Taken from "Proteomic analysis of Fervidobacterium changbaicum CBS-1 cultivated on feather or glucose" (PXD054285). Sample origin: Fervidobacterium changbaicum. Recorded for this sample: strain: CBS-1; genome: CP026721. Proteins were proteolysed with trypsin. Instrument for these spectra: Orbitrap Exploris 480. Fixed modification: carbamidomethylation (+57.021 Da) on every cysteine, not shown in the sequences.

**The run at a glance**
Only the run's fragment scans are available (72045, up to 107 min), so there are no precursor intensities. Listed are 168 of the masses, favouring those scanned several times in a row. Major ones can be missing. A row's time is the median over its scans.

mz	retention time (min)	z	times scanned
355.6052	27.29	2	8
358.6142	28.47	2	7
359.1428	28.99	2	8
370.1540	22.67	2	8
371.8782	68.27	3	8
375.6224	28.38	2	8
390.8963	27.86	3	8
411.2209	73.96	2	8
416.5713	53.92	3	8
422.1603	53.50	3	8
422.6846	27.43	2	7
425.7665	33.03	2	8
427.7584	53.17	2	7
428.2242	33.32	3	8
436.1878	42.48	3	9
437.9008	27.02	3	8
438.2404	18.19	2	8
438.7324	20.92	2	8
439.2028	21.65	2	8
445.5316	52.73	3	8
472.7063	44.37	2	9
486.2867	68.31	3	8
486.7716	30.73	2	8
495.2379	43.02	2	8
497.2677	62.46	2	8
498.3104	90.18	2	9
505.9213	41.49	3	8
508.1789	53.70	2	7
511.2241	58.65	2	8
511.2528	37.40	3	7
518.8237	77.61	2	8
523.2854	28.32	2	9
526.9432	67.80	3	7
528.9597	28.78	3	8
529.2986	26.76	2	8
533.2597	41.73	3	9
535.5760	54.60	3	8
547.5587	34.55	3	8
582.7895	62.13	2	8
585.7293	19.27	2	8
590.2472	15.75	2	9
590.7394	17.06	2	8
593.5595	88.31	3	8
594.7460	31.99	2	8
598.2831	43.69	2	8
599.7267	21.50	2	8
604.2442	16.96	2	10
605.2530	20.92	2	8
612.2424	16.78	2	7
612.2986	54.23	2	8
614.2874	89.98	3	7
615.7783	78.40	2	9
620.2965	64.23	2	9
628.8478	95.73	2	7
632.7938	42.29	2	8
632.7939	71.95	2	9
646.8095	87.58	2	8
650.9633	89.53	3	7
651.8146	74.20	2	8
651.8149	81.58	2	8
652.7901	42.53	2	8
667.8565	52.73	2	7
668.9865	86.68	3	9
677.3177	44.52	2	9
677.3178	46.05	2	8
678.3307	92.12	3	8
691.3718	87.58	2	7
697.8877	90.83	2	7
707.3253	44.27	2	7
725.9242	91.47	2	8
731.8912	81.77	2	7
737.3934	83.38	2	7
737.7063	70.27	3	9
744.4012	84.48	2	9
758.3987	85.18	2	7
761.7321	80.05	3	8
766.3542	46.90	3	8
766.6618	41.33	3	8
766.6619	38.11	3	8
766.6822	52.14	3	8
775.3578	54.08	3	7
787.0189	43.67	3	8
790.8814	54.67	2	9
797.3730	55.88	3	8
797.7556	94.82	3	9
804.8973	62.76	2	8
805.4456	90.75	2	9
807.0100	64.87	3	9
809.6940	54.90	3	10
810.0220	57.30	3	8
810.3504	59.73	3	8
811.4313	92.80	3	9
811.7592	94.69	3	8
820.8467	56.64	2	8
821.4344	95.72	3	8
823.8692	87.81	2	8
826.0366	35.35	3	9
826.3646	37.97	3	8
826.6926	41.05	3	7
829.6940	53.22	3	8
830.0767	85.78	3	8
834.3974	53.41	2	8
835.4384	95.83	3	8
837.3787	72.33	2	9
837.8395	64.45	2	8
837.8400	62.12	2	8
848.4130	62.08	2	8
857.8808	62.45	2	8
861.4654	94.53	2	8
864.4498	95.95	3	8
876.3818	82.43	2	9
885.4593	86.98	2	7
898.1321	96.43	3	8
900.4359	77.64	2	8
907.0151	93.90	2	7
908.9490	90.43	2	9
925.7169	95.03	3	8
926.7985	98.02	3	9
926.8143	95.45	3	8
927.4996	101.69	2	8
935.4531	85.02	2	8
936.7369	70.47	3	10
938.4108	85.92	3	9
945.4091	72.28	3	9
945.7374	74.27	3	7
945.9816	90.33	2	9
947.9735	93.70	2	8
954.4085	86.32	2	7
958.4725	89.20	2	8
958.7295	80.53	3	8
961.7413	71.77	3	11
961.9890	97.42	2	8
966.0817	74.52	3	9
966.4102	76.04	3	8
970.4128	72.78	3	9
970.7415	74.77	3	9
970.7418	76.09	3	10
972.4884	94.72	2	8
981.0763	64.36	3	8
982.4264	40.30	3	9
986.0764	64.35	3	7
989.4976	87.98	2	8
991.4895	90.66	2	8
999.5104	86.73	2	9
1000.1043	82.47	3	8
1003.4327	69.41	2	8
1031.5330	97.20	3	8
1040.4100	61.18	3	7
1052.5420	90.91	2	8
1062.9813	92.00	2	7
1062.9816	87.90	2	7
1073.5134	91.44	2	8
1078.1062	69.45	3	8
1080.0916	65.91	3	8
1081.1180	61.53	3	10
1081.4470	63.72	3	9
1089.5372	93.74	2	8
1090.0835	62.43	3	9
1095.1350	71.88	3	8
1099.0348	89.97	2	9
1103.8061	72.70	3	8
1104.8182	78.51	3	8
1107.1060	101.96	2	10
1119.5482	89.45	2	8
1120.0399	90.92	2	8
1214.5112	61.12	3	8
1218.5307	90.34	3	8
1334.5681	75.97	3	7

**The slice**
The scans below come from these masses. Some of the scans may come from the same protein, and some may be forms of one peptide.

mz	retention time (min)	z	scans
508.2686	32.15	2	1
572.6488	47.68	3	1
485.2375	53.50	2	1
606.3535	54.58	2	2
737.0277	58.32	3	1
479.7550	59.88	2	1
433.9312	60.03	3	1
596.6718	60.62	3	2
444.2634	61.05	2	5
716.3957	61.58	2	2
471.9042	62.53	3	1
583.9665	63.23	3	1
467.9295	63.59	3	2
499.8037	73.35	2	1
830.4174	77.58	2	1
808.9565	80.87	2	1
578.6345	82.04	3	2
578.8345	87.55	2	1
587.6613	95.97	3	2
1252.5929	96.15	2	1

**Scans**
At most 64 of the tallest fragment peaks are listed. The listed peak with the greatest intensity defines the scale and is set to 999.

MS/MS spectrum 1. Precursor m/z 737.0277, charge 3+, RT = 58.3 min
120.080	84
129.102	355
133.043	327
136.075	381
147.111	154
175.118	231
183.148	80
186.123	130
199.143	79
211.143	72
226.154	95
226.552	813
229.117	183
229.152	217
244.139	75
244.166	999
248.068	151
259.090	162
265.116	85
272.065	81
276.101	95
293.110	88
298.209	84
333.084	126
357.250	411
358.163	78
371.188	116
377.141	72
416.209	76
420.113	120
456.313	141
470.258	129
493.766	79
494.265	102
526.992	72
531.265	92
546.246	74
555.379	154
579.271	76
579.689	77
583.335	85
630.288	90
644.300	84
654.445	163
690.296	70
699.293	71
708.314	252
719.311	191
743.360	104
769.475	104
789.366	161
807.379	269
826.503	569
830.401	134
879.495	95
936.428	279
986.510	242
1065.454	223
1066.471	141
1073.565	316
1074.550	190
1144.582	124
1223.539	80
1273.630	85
Identified fragments: y2 = 244.17, y8 = 826.50, y3 = 357.25, Y immonium = 136.08, y1-H2O = 129.10, C(cam) immonium = 133.04, y10 = 1073.57, b8 = 936.43, b7 = 807.38, b6 = 708.31, y9 = 986.51, b9 = 1065.45, internal-EV = 229.12, y6 = 654.45, internal-EE = 259.09, b7-H2O = 789.37, y1 = 147.11, y5 = 555.38, internal-SC = 248.07, y4 = 456.31, b2 = 186.12, internal-CGD = 333.08, y11 = 1144.58, internal-SCGD = 420.11, internal-GDVV = 371.19, y7 = 769.48, y2-H2O = 226.15, internal-YE = 293.11, y12 = 1273.63, internal-TY = 265.12, internal-VVV = 298.21, internal-LP-CO = 183.15, b11 = 1223.54, y9(2+) = 493.77, internal-VV = 199.14, b4 = 416.21, b5 = 579.27, internal-LP = 211.14, b6-H2O = 690.30
Proposed peptides:
#1 GKETYEVEEASCGDVVVLPK: 99%
Protein: Elongation factor G (fusA, A0ABX5QT83)

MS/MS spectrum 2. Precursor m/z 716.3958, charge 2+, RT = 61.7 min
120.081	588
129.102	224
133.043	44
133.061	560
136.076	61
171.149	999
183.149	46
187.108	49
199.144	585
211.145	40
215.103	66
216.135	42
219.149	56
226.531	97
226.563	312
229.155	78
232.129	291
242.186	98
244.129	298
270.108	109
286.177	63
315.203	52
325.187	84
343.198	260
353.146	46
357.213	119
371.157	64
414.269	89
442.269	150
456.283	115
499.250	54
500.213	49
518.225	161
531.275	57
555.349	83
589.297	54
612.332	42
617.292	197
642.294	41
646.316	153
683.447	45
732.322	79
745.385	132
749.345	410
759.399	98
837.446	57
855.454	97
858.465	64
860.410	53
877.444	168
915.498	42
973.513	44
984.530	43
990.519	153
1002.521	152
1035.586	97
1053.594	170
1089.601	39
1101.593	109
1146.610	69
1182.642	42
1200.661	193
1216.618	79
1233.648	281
Identified fragments: a2 = 171.15, F immonium = 120.08, b2 = 199.14, y1 = 133.06, y7 = 749.35, internal-VSG = 244.13, y2 = 232.13, y12 = 1233.65, b4 = 343.20, internal-PGDTFV = 617.29, b12 = 1200.66, b11 = 1053.59, y8 = 877.44, internal-PGDTF = 518.23, y9 = 990.52, b5 = 442.27, internal-SGVL = 357.21, internal-PGD = 270.11, internal-LK = 242.19, b11-H2O = 1035.59, a5 = 414.27, b4-H2O = 325.19, b6 = 555.35, y12-NH3 = 1216.62, y7-NH3 = 732.32, y11 = 1146.61, y2-NH3 = 215.10, internal-PGDT = 371.16, b3 = 286.18, y8-NH3 = 860.41, a4 = 315.20, internal-VS = 187.11, b7 = 683.45, b12-H2O = 1182.64, y10 = 1089.60
Proposed peptides:
#1 VVSGVLKPGDTFVN: 99%
Protein: Elongation factor G (fusA, A0ABX5QT83)

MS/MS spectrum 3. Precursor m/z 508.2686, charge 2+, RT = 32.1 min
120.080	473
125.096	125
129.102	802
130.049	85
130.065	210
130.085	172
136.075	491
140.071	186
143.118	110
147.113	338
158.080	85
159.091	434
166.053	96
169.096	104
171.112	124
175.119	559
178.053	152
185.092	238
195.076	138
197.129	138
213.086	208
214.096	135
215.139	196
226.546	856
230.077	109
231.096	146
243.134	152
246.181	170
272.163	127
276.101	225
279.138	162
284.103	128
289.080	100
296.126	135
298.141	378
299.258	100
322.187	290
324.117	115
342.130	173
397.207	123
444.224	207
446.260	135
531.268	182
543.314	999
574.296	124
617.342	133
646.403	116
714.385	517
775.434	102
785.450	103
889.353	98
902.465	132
Identified fragments: y5 = 543.31, y1-H2O = 129.10, internal-PAE = 298.14, y1 = 147.11, b2-H2O = 213.09, b3-H2O = 342.13, y1-NH3 = 130.09, y2 = 246.18, b2 = 231.10, y4 = 446.26, y5(2+) = 272.16, internal-PAEV = 397.21
Proposed peptides:
#1 ETEIPAEVK: 99%
Protein: Elongation factor G (fusA, A0ABX5QT83)

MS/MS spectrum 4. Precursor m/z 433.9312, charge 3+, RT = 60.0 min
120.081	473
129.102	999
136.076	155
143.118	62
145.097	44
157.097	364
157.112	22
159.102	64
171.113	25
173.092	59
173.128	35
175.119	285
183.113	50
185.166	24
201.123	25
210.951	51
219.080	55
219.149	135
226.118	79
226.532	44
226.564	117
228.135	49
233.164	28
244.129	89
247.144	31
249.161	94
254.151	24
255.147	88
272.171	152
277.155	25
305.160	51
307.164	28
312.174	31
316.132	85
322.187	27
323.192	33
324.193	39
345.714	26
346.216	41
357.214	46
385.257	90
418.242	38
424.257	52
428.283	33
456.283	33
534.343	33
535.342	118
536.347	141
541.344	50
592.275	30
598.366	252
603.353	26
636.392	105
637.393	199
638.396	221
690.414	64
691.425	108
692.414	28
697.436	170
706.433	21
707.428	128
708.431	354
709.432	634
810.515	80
Identified fragments: F immonium = 120.08, y1 = 175.12, y6 = 598.37, y7 = 697.44, y2 = 272.17, a2 = 219.15, y3 = 385.26, y2-NH3 = 255.15, y8 = 810.52, y5 = 541.34, internal-DKI = 357.21, internal-VDKI = 456.28, b2 = 247.14, b5 = 603.35
Proposed peptides:
#1 FVDKIVGGVIPR: 99%
Protein: Elongation factor G (fusA, A0ABX5QT83)

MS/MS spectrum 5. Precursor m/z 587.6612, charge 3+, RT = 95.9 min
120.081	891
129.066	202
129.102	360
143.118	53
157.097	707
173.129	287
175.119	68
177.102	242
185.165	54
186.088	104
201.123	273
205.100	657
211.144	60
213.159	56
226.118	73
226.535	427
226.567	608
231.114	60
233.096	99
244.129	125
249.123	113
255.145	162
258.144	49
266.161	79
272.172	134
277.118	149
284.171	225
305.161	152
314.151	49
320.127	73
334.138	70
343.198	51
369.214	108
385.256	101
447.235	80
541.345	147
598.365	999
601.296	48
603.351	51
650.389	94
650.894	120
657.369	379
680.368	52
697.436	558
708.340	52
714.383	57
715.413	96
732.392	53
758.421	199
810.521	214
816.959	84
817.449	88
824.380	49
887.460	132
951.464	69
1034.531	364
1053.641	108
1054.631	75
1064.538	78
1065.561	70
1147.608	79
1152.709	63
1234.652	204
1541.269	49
Compared with scan 4, the neutral mass is about 461.19 Da heavier. Recurring here: that scan's y1, y2, y3, y5, y6, y7 and y8. Shifted by that mass: that scan's b2 to 708.34 (b7 here), b5 to 1064.54 (b10 here).
Identified fragments: y6 = 598.37, F immonium = 120.08, y7 = 697.44, y8 = 810.52, b2 = 129.07, y2-NH3 = 255.15, y5 = 541.35, y2 = 272.17, y12(2+) 13C = 650.89, y10 = 1053.64, b3 = 186.09, y3 = 385.26, y12(2+) = 650.39, y15(2+) = 816.96, b10 = 1064.54, internal-GFE = 334.14, b9 = 951.46, y1 = 175.12, y11 = 1152.71, b7 = 708.34, internal-VDK = 343.20
Proposed peptides:
#1 GAGFEFVDKIVGGVIPR: 99%
Protein: Elongation factor G (fusA, A0ABX5QT83)

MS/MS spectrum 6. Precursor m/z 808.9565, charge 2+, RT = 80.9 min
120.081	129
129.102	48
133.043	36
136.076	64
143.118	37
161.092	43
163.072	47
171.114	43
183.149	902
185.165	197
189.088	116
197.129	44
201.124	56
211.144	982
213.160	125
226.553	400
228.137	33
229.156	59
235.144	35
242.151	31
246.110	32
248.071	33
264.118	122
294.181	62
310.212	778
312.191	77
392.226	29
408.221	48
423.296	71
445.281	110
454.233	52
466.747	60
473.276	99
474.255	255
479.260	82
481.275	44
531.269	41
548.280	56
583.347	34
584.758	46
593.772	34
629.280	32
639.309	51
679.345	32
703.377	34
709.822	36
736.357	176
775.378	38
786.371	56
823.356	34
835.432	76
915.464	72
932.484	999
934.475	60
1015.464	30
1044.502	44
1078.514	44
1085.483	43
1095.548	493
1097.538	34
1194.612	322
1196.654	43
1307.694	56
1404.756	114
Identified fragments: y9 = 932.48, internal-PI = 211.14, internal-PI-CO = 183.15, b3 = 310.21, y10 = 1095.55, y11 = 1194.61, a2 = 185.17, y7 = 736.36, F immonium = 120.08, b2 = 213.16, y13 = 1404.76, internal-PIVY = 473.28, y4 = 479.26, y8 = 835.43, y9-NH3 = 915.46, b4 = 423.30, Y immonium = 136.08, y2 = 294.18, y9(2+) = 466.75, y10(2+) = 548.28, y12 = 1307.69, internal-PVGAE = 454.23, y3 = 408.22, y1-H2O = 129.10, y10-NH3 = 1078.51, internal-VP = 197.13, y6 = 679.35
Proposed peptides:
#1 IVPIVYPVGAEANFK: 99%
Protein: Elongation factor G (fusA, A0ABX5QT83)

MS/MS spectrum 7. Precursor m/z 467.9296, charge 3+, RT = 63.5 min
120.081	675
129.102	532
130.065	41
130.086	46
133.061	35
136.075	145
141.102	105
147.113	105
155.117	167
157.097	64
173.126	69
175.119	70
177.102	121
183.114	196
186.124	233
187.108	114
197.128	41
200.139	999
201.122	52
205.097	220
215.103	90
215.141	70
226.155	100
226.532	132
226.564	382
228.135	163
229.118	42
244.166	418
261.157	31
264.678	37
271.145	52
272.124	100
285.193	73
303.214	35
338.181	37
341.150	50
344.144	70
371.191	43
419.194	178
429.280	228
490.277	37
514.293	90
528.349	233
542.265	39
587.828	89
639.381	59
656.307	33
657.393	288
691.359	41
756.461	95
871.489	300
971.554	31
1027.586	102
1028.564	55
Identified fragments: a2 = 200.14, F immonium = 120.08, y1-H2O = 129.10, y2 = 244.17, y8 = 871.49, y6 = 657.39, y5 = 528.35, internal-GK = 186.12, y4 = 429.28, internal-FG = 205.10, internal-FGVD = 419.19, b2 = 228.14, internal-FG-CO = 177.10, internal-VD-CO = 187.11, y1 = 147.11, y10 = 1027.59, internal-GVD = 272.12, y2-H2O = 226.16, y7 = 756.46, internal-VD = 215.10, y10(2+) = 514.29, y11(2+) = 587.83, internal-VGK = 285.19, internal-DVE = 344.14, internal-GV = 157.10, y6-H2O = 639.38, internal-VE-CO = 201.12, y1-NH3 = 130.09, internal-GVDV = 371.19, internal-VE = 229.12, y5(2+) = 264.68
Proposed peptides:
#1 NIFGVDVEVGKPK: 99%
Protein: Elongation factor G (fusA, A0ABX5QT83)

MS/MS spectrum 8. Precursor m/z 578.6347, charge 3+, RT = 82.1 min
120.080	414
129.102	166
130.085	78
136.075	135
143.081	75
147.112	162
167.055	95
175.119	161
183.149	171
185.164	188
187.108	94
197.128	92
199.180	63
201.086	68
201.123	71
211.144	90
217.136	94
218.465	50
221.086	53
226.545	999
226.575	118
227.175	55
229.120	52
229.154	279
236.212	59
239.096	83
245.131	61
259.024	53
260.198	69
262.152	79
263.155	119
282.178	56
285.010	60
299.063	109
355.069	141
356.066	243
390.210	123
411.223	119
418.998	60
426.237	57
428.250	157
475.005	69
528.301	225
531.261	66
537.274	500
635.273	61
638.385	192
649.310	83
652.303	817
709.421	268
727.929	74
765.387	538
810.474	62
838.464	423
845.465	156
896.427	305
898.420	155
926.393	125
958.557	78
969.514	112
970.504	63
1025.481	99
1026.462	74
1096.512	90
Identified fragments: y5 = 652.30, y6 = 765.39, y4 = 537.27, b8 = 838.46, F immonium = 120.08, y7 = 896.43, b7 = 709.42, b6 = 638.39, internal-PL-CO = 183.15, y1 = 175.12, b4 = 428.25, y3 = 390.21, b5(2+) = 263.16, b4-NH3 = 411.22, b9 = 969.51, y8 = 1025.48, internal-ML-CO = 217.14, internal-VP = 197.13, internal-PL = 211.14, y9 = 1096.51, y2 = 262.15, internal-EV-CO = 201.12, internal-AE = 201.09, a8 = 810.47, y5-NH3 = 635.27, internal-ML = 245.13, internal-PLA = 282.18, internal-EV = 229.12
Proposed peptides:
#1 KAEVPLAEMLDFQSR: 99%
Protein: Elongation factor G (fusA, A0ABX5QT83)

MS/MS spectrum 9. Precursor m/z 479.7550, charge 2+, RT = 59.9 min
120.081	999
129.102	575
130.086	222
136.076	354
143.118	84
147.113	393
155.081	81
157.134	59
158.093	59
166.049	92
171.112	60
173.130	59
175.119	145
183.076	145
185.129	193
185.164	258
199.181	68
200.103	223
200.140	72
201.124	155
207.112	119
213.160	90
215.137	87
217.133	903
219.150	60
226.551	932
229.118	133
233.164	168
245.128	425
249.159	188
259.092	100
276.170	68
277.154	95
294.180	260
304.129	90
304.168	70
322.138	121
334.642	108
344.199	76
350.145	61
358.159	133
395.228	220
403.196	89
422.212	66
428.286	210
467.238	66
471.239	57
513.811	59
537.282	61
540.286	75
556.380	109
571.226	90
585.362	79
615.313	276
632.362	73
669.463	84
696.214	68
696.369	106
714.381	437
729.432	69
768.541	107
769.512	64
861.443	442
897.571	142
Identified fragments: F immonium = 120.08, a2 = 217.13, y1-H2O = 129.10, y7 = 861.44, y6 = 714.38, b2 = 245.13, y1 = 147.11, Y immonium = 136.08, y5 = 615.31, y2 = 294.18, y1-NH3 = 130.09, y3 = 395.23, internal-GYT = 322.14, y6-H2O = 696.37, y2-NH3 = 277.15, internal-GYT-H2O = 304.13, b3 = 344.20, y4-H2O = 540.29, y2-H2O = 276.17, prec-NH3(2+) = 471.24
Proposed peptides:
#1 PFVGYTFK: 99%
Protein: Elongation factor G (fusA, A0ABX5QT83)

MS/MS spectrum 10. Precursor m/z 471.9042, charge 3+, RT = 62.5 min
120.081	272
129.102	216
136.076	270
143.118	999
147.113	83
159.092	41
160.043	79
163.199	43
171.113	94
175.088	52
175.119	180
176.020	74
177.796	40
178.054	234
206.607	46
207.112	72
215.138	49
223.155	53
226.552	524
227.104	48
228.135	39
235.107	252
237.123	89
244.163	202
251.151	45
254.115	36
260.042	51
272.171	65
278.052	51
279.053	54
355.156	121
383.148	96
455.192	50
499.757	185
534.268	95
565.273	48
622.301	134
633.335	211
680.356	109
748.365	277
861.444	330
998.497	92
Identified fragments: a2 = 143.12, y7 = 861.44, y6 = 748.37, y5 = 633.34, y8(2+) = 499.76, y1 = 175.12, y11(2+) = 622.30, internal-GGMH = 383.15, y4 = 534.27, b2 = 171.11, y8 = 998.50, internal-HL-CO = 223.16, y9(2+) = 565.27, internal-HL = 251.15, b3 = 228.14
Proposed peptides:
#1 GIGGMHLDVMVER: 99%
Protein: Elongation factor G (fusA, A0ABX5QT83)

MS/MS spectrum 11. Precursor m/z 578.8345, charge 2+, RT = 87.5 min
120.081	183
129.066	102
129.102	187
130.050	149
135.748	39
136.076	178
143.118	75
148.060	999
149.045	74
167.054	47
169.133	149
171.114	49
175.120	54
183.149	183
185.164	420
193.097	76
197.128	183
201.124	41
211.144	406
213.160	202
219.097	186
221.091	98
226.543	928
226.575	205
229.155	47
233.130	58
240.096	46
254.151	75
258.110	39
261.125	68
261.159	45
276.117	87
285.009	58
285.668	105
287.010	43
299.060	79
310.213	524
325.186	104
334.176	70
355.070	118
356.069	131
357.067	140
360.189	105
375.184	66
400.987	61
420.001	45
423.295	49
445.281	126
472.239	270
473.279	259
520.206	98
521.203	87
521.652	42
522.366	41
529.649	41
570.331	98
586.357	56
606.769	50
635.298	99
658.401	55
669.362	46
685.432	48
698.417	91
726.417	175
Compared with scan 6, this peptide measures about 460.24 Da lighter. Shared peaks include that scan's b2, b3 and b4. Moved by the same mass: scan 6's y6 to 219.10 (y2 here), y7 to 276.12 (y3 here), y8 to 375.18 (y4 here), y9 to 472.24 (y5 here), y10 to 635.30 (y6 here).
Identified fragments: y1 = 148.06, b3 = 310.21, a2 = 185.16, y5 = 472.24, internal-PIVY = 473.28, b2 = 213.16, y2 = 219.10, Y immonium = 136.08, y1-H2O = 130.05, internal-VYP = 360.19, internal-PVGA = 325.19, y6 = 635.30, prec-NH3(2+) = 570.33, y3 = 276.12, internal-PVG = 254.15, y4 = 375.18, b4 = 423.30, b6 = 685.43, b5 = 522.37, y3-H2O = 258.11
Proposed peptides:
#1 IVPIVYPVGAE: 99%
Protein: Elongation factor G (fusA, A0ABX5QT83)

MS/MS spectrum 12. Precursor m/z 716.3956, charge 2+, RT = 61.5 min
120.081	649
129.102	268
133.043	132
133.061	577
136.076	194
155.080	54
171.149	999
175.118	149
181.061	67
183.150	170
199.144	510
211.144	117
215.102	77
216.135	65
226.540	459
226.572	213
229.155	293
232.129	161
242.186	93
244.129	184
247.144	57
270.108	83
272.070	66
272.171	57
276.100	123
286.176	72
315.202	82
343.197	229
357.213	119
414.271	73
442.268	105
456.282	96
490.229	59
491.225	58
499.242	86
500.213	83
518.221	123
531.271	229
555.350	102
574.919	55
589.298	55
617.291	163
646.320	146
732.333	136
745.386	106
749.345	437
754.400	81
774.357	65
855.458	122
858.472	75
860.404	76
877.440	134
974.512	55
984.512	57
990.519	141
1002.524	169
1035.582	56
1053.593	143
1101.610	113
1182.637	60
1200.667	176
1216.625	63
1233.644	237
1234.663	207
The same precursor as scan 2 and at about the same time. The peaks in common include that scan's b11, b12, y1, y2, y7, y8, y9 and y12.
Identified fragments: a2 = 171.15, F immonium = 120.08, y1 = 133.06, b2 = 199.14, y7 = 749.35, y12 = 1233.64, b4 = 343.20, internal-VSG = 244.13, b12 = 1200.67, internal-PGDTFV = 617.29, y2 = 232.13, b11 = 1053.59, y9 = 990.52, y8 = 877.44, internal-PGDTF = 518.22, internal-SGVL = 357.21, b5 = 442.27, b6 = 555.35, internal-LK = 242.19, internal-PGD = 270.11, a4 = 315.20, y2-NH3 = 215.10, a5 = 414.27, b3 = 286.18, y12-NH3 = 1216.63, internal-FV = 247.14, b11-H2O = 1035.58, internal-PG = 155.08
Proposed peptides:
#1 VVSGVLKPGDTFVN: 99%
Protein: Elongation factor G (fusA, A0ABX5QT83)

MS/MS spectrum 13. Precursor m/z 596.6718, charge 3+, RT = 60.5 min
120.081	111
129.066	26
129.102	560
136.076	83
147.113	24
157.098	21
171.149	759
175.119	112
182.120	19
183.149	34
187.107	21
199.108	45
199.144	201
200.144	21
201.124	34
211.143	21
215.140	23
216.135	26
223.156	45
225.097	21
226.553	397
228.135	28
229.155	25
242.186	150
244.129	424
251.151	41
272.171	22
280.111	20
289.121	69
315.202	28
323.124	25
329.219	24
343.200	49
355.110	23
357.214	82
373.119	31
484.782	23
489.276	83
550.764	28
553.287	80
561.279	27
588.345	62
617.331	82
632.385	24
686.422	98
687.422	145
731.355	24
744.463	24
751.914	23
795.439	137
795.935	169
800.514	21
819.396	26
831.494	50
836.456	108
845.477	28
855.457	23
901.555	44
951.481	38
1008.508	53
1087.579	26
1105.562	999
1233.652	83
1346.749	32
Compared with scan 2, this peptide measures about 356.22 Da heavier. Recurring here: that scan's b2 and b4. Shifted by that mass: scan 2's y1 to 489.28 (y4 here), y2 to 588.35 (y5 here), y7 to 1105.56 (y10 here), y8 to 1233.65 (y11 here), y9 to 1346.75 (y12 here).
Identified fragments: y10 = 1105.56, a2 = 171.15, internal-GV-CO = 129.10, internal-VSG = 244.13, b2 = 199.14, y15(2+) 13C = 795.94, internal-LK = 242.19, y15(2+) = 795.44, y1 = 175.12, F immonium = 120.08, y7 = 836.46, y4 = 489.28, y11 = 1233.65, y11(2+) = 617.33, internal-SGVL = 357.21, y10(2+) = 553.29, y5 = 588.35, y9 = 1008.51, b4 = 343.20, y8 = 951.48, internal-VT = 201.12, y12 = 1346.75, a4 = 315.20, y14(2+) = 751.91, internal-GV = 157.10, internal-VS = 187.11
Proposed peptides:
#1 VVSGVLKPGDTFVNVTR: 99%
Protein: Elongation factor G (fusA, A0ABX5QT83)

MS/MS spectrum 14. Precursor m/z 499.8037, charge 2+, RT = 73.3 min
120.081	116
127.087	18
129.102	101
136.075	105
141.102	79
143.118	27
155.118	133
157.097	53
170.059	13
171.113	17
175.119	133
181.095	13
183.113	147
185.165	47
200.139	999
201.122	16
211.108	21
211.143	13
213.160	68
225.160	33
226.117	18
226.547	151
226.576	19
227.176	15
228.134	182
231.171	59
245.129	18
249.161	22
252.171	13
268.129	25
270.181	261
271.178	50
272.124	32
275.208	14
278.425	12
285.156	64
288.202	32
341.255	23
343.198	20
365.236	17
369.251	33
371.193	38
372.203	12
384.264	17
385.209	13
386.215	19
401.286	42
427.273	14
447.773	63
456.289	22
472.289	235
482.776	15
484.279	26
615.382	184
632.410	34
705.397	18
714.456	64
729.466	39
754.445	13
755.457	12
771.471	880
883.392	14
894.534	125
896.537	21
Identified fragments: a2 = 200.14, y7 = 771.47, internal-IGV = 270.18, y5 = 615.38, b2 = 228.13, y1 = 175.12, internal-GV-CO = 129.10, internal-VL = 213.16, b3 = 285.16, y6 = 714.46, internal-GV = 157.10, y2-NH3 = 271.18, internal-VL-CO = 185.17, y3 = 401.29, internal-GVDV = 371.19, y2 = 288.20, internal-GVD = 272.12, internal-IG-CO = 143.12, b3-NH3 = 268.13, b2-NH3 = 211.11, internal-IG = 171.11, y3-NH3 = 384.26, internal-LL = 227.18, internal-IGVD = 385.21, y7-NH3 = 754.45
Proposed peptides:
#1 NIGVDVLLR: 95%
Protein: Elongation factor G (fusA, A0ABX5QT83)

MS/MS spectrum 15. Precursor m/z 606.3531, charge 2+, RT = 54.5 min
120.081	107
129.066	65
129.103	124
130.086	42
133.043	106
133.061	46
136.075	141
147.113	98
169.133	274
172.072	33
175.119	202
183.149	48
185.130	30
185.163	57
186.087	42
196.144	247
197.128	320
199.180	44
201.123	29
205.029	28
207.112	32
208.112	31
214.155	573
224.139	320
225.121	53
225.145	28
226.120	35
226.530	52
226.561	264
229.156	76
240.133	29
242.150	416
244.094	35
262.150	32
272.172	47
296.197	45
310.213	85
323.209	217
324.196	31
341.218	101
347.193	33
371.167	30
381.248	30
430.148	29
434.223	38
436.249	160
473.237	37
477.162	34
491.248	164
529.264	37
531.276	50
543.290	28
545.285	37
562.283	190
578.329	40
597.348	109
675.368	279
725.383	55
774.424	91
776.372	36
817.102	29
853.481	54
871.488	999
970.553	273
Identified fragments: y9 = 871.49, a2 = 214.16, b2 = 242.15, b2-H2O = 224.14, internal-VP = 197.13, y7 = 675.37, internal-VP-CO = 169.13, y10 = 970.55, b3-H2O = 323.21, y6 = 562.28, y5 = 491.25, y9(2+) = 436.25, y1-H2O = 129.10, prec-H2O(2+) = 597.35, b3 = 341.22, y1 = 147.11, internal-IVP = 310.21, internal-AG = 129.07, y9-H2O = 853.48, b2-NH3 = 225.12, internal-VPV = 296.20, y1-NH3 = 130.09, y4 = 434.22, y5-H2O = 473.24, y3 = 347.19, internal-LA = 185.13, internal-PVLA = 381.25
Proposed peptides:
#1 QIVPVLAGSAEK: 99%
Protein: Elongation factor G (fusA, A0ABX5QT83)

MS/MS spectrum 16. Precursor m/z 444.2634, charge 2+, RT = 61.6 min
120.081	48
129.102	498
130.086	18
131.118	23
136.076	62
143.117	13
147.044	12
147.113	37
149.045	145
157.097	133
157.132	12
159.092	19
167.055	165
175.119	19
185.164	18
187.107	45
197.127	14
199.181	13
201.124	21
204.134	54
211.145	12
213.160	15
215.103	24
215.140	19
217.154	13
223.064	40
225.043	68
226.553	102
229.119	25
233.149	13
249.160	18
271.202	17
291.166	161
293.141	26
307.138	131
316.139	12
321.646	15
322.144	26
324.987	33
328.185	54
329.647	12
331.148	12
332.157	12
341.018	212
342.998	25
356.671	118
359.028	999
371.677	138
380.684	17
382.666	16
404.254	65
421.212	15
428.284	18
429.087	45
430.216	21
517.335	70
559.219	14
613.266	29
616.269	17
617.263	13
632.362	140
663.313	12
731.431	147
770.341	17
Identified fragments: a2 = 129.10, y3 = 291.17, y7 = 731.43, y6 = 632.36, b2 = 157.10, y5 = 517.34, y4 = 404.25, internal-VDL = 328.19, y2 = 204.13, y2-NH3 = 187.11, y1 = 147.11, y1-NH3 = 130.09
Proposed peptides:
#1 GVVDLISGK: 99%
Protein: Elongation factor G (fusA, A0ABX5QT83)

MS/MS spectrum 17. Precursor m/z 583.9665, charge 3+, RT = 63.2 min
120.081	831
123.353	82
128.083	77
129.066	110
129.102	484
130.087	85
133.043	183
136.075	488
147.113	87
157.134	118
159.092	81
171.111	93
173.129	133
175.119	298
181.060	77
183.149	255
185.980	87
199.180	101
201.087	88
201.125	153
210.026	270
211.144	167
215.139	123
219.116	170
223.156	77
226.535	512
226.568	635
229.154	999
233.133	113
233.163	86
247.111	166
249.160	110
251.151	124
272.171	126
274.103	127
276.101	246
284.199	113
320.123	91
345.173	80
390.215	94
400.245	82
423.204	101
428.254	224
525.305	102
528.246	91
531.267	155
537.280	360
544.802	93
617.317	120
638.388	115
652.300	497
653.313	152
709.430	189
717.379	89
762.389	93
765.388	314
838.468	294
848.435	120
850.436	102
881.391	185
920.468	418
Relative to scan 8, the neutral mass is about 16.00 Da heavier. The peaks in common include that scan's b6, b7, b8, y1, y3, y4, y5 and y6.
Identified fragments: F immonium = 120.08, y5 = 652.30, y4 = 537.28, y6 = 765.39, y1 = 175.12, b8 = 838.47, b4 = 428.25, b7 = 709.43, y11-NH3(2+) = 653.31, b6 = 638.39, b5 = 525.31, y3 = 390.22
Proposed peptides:
#1 KAEVPLAEM(ox)LDFQSR: 99%
Protein: Elongation factor G (fusA, A0ABX5QT83)

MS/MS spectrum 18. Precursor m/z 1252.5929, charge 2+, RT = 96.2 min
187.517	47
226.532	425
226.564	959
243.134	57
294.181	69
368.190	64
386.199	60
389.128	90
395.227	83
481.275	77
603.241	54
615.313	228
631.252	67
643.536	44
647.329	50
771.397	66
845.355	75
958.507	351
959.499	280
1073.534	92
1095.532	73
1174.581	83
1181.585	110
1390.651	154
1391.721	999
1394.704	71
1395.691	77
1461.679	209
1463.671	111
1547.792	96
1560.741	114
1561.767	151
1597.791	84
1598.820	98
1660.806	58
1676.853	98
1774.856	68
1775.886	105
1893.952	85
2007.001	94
Relative to scan 9, this peptide measures about 1545.68 Da heavier. Shared peaks include scan 9's y2, y3 and y5.
Identified fragments: y8 = 958.51, y5 = 615.31, y13 = 1461.68, y12 = 1390.65, y14 = 1560.74, y9 = 1073.53, internal-ESGD = 389.13, y10 = 1174.58, y3 = 395.23, b8 = 845.36, y2 = 294.18, y16 = 1774.86, b6 = 631.25, b2 = 243.13
Proposed peptides:
#1 LESGDEVDVVASETDPFVGYTFK: 99%
Protein: Elongation factor G (fusA, A0ABX5QT83)

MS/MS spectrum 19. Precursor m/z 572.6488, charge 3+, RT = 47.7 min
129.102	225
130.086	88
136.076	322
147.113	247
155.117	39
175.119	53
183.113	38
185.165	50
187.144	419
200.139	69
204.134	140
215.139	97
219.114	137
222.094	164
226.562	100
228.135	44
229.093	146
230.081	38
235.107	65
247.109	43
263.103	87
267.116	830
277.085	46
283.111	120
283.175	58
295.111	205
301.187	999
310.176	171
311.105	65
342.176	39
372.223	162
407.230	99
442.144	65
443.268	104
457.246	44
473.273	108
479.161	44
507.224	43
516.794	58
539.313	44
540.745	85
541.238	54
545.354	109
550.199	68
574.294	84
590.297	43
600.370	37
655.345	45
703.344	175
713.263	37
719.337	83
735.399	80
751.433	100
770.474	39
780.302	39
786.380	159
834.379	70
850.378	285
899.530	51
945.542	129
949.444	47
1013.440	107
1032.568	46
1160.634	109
Identified fragments: a3 = 301.19, a2 = 187.14, Y immonium = 136.08, y1 = 147.11, y1-H2O = 129.10, y2 = 310.18, y8 = 945.54, y11 = 1160.63, y8(2+) = 473.27, y3 = 407.23, b2 = 215.14, y1-NH3 = 130.09, y6 = 735.40, y9(2+) = 516.79, y9 = 1032.57, internal-LNN = 342.18
Proposed peptides:
#1 TLNNIGASPLEAKPYK: 99%
Protein: Elongation factor G (fusA, A0ABX5QT83)

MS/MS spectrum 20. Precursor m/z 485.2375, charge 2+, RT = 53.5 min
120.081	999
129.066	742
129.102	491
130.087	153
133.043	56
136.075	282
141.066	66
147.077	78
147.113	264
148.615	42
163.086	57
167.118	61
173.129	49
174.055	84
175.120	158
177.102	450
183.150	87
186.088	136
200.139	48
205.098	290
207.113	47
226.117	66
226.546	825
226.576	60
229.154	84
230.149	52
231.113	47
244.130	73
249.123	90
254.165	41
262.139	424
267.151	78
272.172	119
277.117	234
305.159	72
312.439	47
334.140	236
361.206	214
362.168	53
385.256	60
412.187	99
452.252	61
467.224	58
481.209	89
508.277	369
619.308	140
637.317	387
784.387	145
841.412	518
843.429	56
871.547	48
Relative to scan 5, this peptide measures about 791.50 Da lighter. Shared peaks include that scan's b2 and b3. Moved by the same mass: that scan's y10 to 262.14 (y2 here), y11 to 361.21 (y3 here).
Identified fragments: F immonium = 120.08, b2 = 129.07, y7 = 841.41, y1-H2O = 129.10, internal-GF-CO = 177.10, y2 = 262.14, y5 = 637.32, y4 = 508.28, internal-GF = 205.10, y1 = 147.11, internal-GFE = 334.14, internal-FE = 277.12, y3 = 361.21, y1-NH3 = 130.09, y6 = 784.39, y5-H2O = 619.31, b3 = 186.09, internal-FE-CO = 249.12, internal-GFEF = 481.21, y2-H2O = 244.13, internal-FVD = 362.17
Proposed peptides:
#1 GAGFEFVDK: 99%
Protein: Elongation factor G (fusA, A0ABX5QT83)

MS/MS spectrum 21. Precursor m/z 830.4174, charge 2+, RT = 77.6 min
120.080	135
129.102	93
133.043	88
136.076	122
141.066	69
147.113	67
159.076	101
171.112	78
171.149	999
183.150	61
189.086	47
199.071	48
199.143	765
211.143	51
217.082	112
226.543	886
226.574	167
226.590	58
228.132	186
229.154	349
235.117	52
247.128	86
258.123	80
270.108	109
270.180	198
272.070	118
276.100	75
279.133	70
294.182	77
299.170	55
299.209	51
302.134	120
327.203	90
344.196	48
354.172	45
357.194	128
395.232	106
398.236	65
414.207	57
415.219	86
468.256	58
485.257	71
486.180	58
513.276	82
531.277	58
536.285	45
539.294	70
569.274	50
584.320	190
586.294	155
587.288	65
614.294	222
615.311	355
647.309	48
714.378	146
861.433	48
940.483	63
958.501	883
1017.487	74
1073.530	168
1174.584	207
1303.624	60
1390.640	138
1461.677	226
Compared with scan 9, the neutral mass is about 701.32 Da heavier. Shared peaks include that scan's y1, y2, y3, y5 and y6.
Identified fragments: a2 = 171.15, y8 = 958.50, b2 = 199.14, y5 = 615.31, y13 = 1461.68, y10 = 1174.58, b3 = 270.18, y9 = 1073.53, y6 = 714.38, y12 = 1390.64, F immonium = 120.08, Y immonium = 136.08, internal-SE = 217.08, y3 = 395.23, internal-AS = 159.08, y1-H2O = 129.10, internal-VA = 171.11, y2 = 294.18, internal-AS-H2O = 141.07, y1 = 147.11, y8-H2O = 940.48, y11 = 1303.62, internal-PFV = 344.20, internal-SE-H2O = 199.07, internal-SE-CO = 189.09
Proposed peptides:
#1 VVASETDPFVGYTFK: 99%
Protein: Elongation factor G (fusA, A0ABX5QT83)

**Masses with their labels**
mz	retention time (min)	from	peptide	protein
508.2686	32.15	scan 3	ETEIPAEVK	fusA
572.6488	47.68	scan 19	TLNNIGASPLEAKPYK	fusA
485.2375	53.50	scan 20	GAGFEFVDK	fusA
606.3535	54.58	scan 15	QIVPVLAGSAEK	fusA
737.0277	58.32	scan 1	GKETYEVEEASCGDVVVLPK	fusA
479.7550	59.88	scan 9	PFVGYTFK	fusA
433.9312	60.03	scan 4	FVDKIVGGVIPR	fusA
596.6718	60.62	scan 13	VVSGVLKPGDTFVNVTR	fusA
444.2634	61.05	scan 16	GVVDLISGK	fusA
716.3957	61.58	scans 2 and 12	VVSGVLKPGDTFVN	fusA
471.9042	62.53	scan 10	GIGGMHLDVMVER	fusA
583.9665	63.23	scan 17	KAEVPLAEM(ox)LDFQSR	fusA
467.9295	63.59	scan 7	NIFGVDVEVGKPK	fusA
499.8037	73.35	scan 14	NIGVDVLLR	fusA
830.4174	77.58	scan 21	VVASETDPFVGYTFK	fusA
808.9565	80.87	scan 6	IVPIVYPVGAEANFK	fusA
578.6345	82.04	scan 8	KAEVPLAEMLDFQSR	fusA
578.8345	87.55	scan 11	IVPIVYPVGAE	fusA
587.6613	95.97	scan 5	GAGFEFVDKIVGGVIPR	fusA
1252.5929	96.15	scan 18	LESGDEVDVVASETDPFVGYTFK	fusA

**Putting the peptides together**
- Scans 1, 2, 3, 4, 5, 6, 7, 8, 9, 10, 11, 12, 13, 14, 15, 16, 17, 18, 19, 20 and 21: 19 peptides of Elongation factor G (fusA, A0ABX5QT83). These scans cover residues 148-171, 182-190, 238-274, 277-299, 314-330, 344-363, 436-448, 451-463, 503-519 and 628-642 of its 685 residues.